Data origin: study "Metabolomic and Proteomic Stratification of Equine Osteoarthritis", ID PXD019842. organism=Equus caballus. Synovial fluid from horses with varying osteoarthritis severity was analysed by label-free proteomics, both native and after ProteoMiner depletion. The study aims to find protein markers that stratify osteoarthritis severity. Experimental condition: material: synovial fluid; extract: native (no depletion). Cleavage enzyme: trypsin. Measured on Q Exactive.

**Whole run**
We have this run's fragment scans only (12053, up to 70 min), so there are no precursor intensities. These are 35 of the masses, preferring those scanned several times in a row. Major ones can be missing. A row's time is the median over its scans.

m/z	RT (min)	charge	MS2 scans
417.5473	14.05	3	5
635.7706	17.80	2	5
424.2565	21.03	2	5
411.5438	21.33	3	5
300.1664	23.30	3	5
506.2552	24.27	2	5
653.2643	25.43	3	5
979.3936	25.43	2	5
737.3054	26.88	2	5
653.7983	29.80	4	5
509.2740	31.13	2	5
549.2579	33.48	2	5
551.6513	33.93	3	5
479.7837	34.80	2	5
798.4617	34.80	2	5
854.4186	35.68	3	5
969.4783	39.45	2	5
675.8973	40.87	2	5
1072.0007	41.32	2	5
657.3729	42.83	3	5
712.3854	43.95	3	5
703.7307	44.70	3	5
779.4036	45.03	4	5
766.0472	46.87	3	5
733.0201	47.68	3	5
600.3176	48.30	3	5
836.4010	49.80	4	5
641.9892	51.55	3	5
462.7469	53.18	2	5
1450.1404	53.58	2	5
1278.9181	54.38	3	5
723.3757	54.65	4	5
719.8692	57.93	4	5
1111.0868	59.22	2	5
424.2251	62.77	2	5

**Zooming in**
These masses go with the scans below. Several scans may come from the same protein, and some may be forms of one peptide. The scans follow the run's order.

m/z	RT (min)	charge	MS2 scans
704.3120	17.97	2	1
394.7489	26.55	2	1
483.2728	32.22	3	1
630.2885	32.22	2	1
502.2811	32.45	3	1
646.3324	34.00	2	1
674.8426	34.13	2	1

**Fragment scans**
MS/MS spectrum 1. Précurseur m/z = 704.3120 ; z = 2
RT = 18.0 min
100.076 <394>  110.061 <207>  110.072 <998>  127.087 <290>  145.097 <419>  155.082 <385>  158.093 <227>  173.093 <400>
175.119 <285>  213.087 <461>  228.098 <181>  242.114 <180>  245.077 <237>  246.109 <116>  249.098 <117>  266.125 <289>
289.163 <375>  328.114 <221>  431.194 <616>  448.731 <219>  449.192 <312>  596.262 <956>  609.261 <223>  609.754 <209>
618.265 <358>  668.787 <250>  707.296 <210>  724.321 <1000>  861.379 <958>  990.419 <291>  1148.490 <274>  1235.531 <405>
Potential peptides: {"ATSGTEHQFC[Carbamidomethyl]GGR": 0.99}
Source protein: Procollagen C-endopeptidase enhancer (PCOLCE, F6WZ69)
Assigned peaks: y6 (724.321); Imm-H (110.072); y7 (861.379); y5 (596.262); y7++ (431.194); a2 (145.097); y11 (1235.531); b2 (173.093); b2-H2O (155.082); y3 (289.163); y11++ (618.265); y4 (449.192); y8 (990.419); internal-HQ (266.125); y1 (175.119); y10 (1148.490); y12++ (668.787); y1-NH3 (158.093); y11-H2O++ (609.261); y6-NH3 (707.296); y11-NH3++ (609.754); internal-TSG-H2O (228.098); b3-H2O (242.114); internal-TSG (246.109)

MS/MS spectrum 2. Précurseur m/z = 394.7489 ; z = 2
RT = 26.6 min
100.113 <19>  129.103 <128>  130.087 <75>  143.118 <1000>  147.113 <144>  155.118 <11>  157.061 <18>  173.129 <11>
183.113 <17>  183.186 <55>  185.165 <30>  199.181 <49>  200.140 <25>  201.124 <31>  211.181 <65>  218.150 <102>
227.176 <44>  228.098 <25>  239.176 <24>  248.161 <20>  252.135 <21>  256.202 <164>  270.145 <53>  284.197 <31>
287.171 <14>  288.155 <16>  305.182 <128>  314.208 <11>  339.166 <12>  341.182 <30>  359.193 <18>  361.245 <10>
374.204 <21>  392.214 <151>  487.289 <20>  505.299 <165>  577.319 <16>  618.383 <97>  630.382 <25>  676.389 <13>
Potential peptides: {"GLLLSASK": 0.75, "GLLLSSAK": 0.10}
The peaks leave doubt about the order of one residue pair.
Source protein: SEC14 like lipid binding 2 (SEC14L2, F7DIB3), if the peptide is right
Assigned peaks (best match): a2 (143.118); y5 (505.299); a3 (256.202); y4 (392.214); y1 (147.113); y3 (305.182); y1-H2O (129.103); y6 (618.383); y1-NH3 (130.087); internal-LL-CO (199.181); internal-LL (227.176); b3 (284.197); internal-LS (201.124); y4-H2O (374.204); y5-H2O (487.289); internal-LSAS (359.193); internal-LS-H2O (183.113); y3-NH3 (288.155); y3-H2O (287.171); internal-LLS (314.208); internal-LS-CO (173.129)

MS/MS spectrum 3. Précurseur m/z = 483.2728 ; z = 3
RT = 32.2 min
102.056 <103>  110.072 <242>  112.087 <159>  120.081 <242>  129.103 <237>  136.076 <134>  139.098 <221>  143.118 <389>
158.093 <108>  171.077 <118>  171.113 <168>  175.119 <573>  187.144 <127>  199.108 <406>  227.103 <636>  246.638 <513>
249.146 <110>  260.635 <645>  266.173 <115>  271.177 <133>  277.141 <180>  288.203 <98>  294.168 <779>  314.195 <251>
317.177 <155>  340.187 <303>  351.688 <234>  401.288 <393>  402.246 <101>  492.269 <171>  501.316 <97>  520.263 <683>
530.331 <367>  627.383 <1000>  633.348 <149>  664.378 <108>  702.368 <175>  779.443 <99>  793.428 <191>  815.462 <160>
Potential peptides: {"RHPELSTPELLR": 0.99}
Source protein: Afamin (AFM, F7B3I5)
Assigned peaks: y5 (627.383); b2 (294.168); b4 (520.263); b4++ (260.635); internal-PE (227.103); y1 (175.119); internal-TP (199.108); y3 (401.288); y4 (530.331); internal-PEL (340.187); y5++ (314.195); Imm-H (110.072); b6-H2O++ (351.688); b2-NH3 (277.141); b6-H2O (702.368); a4 (492.269); internal-TP-CO (171.113); y7 (815.462); Imm-R-NH3 (112.087); b5++ (317.177); b5 (633.348); y2-NH3 (271.177); a2 (266.173); y1-NH3 (158.093); Imm-E (102.056); y2 (288.203)

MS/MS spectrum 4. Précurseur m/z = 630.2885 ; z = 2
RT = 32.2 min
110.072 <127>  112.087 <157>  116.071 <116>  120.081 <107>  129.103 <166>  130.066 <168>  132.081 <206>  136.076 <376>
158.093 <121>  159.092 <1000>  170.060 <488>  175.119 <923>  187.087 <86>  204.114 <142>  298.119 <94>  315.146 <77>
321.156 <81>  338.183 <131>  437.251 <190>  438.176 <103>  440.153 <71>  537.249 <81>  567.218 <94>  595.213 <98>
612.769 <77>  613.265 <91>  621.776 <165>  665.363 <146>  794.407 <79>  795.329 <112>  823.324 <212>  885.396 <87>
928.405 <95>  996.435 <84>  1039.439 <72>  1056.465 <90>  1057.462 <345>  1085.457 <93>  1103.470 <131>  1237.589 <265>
Potential peptides: {"WQEEVEVYR with a sodium ion in place of a proton (+21.982 Da) (unlocalised)": 0.90}
Source protein: Apolipoprotein A-I (APOA1, A0A9L0RR06)
Assigned peaks: Imm-W (159.092); y1 (175.119); Imm-Y (136.076); a8 (1057.462); b6 (823.324); y3 (437.251); parent-NH3++ (621.776); Imm-R-NH3 (112.087); y5 (665.363); y2 (338.183); y1-NH3 (158.093); a6 (795.329); a3 (438.176); b4 (595.213); y7-NH3 (928.405); b2-NH3 (298.119); a4 (567.218); b8 (1085.457); y8-NH3 (1056.465); y2-NH3 (321.156); y8++ (537.249); y6 (794.407); b2 (315.146)

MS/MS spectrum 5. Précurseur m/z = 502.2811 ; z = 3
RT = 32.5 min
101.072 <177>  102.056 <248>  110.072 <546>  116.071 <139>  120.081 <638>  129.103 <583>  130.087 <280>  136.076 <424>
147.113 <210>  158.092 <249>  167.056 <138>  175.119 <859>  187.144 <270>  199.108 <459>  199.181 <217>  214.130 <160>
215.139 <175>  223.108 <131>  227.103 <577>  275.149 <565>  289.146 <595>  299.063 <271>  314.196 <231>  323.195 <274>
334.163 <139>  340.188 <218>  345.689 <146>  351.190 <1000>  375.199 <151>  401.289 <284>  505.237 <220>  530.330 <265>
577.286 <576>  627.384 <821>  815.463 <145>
Against scan 3, this peptide measures about 57.02 Da heavier. Shared peaks include that scan's y1, y3, y4, y5, y5++ and y7. Moved by the same mass, divided by the ion's charge: scan 3's b2 to 351.190, b4 to 577.286, b4++ to 289.146, b5++ to 345.689.
Potential peptides: {"[Carbamidomethyl]-RHPELSTPELLR": 0.80, "RH[Carbamidomethyl]PELSTPELLR": 0.10}
Too few site-determining ions to place the modification firmly.
Source protein: Afamin (AFM, F7B3I5)
Assigned peaks (best match): b2 (351.190); y1 (175.119); y5 (627.384); b4++ (289.146); internal-PE (227.103); b4 (577.286); Imm-H (110.072); internal-TP (199.108); y3 (401.289); a2 (323.195); y4 (530.330); y1-NH3 (158.092); Imm-E (102.056); y5++ (314.196); internal-PEL (340.188); b1 (214.130); b5++ (345.689); y7 (815.463); b2-NH3 (334.163)

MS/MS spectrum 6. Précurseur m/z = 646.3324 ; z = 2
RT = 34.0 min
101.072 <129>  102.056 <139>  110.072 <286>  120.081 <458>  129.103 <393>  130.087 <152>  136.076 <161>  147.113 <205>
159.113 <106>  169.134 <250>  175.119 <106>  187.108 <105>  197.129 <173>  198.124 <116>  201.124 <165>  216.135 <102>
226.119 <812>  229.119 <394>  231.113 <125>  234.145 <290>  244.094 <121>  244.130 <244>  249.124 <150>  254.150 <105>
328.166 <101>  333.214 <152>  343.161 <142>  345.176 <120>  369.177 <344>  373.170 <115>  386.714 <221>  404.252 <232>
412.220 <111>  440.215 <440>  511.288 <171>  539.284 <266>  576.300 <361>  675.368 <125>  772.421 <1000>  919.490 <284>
Potential peptides: {"GSVEFPVGDAVSK": 0.99}
Source protein: C4a anaphylatoxin (LOC100059239, A0A9L0R7H5)
Assigned peaks: y8 (772.421); b3-H2O (226.119); Imm-F (120.081); internal-PVGDA (440.215); internal-VE (229.119); y1-H2O (129.103); y6 (576.300); internal-PVGD (369.177); y2 (234.145); y9 (919.490); internal-PVGDAV (539.284); internal-PV-CO (169.134); b3 (244.130); y4 (404.252); y8++ (386.714); y1 (147.113); internal-PV (197.129); internal-VE-CO (201.124); y1-NH3 (130.087); y3 (333.214); internal-VGDA (343.161); Imm-E (102.056); y7 (675.368); internal-GDA (244.094); a4 (345.176); b4 (373.170); internal-SV-CO (159.113); internal-PVG (254.150); internal-SV (187.108); a3 (216.135)

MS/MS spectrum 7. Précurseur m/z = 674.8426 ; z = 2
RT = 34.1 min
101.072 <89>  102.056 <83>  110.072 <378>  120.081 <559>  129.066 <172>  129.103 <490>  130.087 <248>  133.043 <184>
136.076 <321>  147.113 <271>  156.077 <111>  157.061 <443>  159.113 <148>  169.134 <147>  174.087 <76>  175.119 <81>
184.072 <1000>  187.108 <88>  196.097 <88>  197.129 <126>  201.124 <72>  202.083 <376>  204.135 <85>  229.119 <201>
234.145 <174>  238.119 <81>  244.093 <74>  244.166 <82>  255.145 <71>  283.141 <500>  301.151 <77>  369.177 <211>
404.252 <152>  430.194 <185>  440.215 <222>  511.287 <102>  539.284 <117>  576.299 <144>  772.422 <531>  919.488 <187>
Against scan 6, this peptide measures about 57.02 Da heavier. Recurring here: scan 6's y1, y2, y4, y6, y8 and y9. Shifted by that mass: that scan's b3 to 301.151, b4 to 430.194.
Potential peptides: {"[Carbamidomethyl]-GSVEFPVGDAVSK": 0.70}
Source protein: C4a anaphylatoxin (LOC100059239, A0A9L0R7H5), if the peptide is right
Assigned peaks: b2-H2O (184.072); Imm-F (120.081); y8 (772.422); b3-H2O (283.141); y1-H2O (129.103); b2 (202.083); y1 (147.113); y1-NH3 (130.087); internal-PVGDA (440.215); internal-PVGD (369.177); internal-VE (229.119); y9 (919.488); b4 (430.194); y2 (234.145); y4 (404.252); internal-SV-CO (159.113); internal-PV-CO (169.134); y6 (576.299); internal-PV (197.129); internal-PVGDAV (539.284); internal-SV (187.108); Imm-E (102.056); b3 (301.151); a2 (174.087); internal-GDA (244.093); internal-VE-CO (201.124)

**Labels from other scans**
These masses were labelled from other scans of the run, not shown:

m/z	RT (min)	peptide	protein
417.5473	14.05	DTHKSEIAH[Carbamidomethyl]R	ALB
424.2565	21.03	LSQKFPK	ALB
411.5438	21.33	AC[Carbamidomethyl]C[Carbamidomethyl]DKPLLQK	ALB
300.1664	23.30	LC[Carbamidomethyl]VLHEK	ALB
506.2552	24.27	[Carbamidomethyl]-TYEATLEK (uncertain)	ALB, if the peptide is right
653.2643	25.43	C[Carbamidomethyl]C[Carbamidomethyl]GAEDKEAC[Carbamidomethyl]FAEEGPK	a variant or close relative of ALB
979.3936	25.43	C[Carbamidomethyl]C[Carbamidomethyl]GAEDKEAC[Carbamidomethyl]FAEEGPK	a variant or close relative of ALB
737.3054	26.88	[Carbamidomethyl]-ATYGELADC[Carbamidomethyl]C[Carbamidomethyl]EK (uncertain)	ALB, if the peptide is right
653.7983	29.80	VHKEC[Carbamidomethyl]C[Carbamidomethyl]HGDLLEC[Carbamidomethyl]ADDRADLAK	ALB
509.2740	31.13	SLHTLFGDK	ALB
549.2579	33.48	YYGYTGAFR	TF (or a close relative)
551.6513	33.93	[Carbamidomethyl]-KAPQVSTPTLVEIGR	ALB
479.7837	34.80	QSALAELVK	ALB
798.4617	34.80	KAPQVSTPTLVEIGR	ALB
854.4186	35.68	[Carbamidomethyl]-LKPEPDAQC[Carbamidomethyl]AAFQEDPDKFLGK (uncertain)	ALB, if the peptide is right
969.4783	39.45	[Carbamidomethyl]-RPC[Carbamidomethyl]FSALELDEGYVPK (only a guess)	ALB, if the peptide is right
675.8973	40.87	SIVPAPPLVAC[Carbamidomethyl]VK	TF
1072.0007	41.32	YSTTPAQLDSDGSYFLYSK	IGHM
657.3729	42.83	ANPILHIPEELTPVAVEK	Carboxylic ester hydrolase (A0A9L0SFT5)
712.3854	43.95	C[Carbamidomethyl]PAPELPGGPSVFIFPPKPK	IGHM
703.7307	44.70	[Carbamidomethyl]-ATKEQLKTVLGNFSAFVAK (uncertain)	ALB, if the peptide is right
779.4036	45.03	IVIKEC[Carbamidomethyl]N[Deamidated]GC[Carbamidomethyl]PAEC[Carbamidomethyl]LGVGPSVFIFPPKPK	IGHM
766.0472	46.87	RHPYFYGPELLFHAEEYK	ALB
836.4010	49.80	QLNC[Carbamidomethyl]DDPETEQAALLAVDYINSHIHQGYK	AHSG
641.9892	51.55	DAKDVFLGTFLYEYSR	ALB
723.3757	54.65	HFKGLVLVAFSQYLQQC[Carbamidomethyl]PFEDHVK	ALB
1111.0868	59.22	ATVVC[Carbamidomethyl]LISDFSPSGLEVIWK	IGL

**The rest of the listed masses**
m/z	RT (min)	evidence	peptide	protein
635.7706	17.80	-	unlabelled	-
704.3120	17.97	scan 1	ATSGTEHQFC[Carbamidomethyl]GGR	PCOLCE
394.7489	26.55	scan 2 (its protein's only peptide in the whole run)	GLLLSASK (uncertain)	SEC14L2, if the peptide is right (rests on one peptide)
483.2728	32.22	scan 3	RHPELSTPELLR	AFM
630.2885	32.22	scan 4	WQEEVEVYR, carrying a sodium ion in place of a proton (+21.982 Da) at an undetermined site	APOA1
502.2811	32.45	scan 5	[Carbamidomethyl]-RHPELSTPELLR (site uncertain)	AFM
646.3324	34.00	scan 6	GSVEFPVGDAVSK	C4a anaphylatoxin (A0A9L0R7H5)
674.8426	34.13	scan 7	[Carbamidomethyl]-GSVEFPVGDAVSK (uncertain)	C4a anaphylatoxin (A0A9L0R7H5), if the peptide is right
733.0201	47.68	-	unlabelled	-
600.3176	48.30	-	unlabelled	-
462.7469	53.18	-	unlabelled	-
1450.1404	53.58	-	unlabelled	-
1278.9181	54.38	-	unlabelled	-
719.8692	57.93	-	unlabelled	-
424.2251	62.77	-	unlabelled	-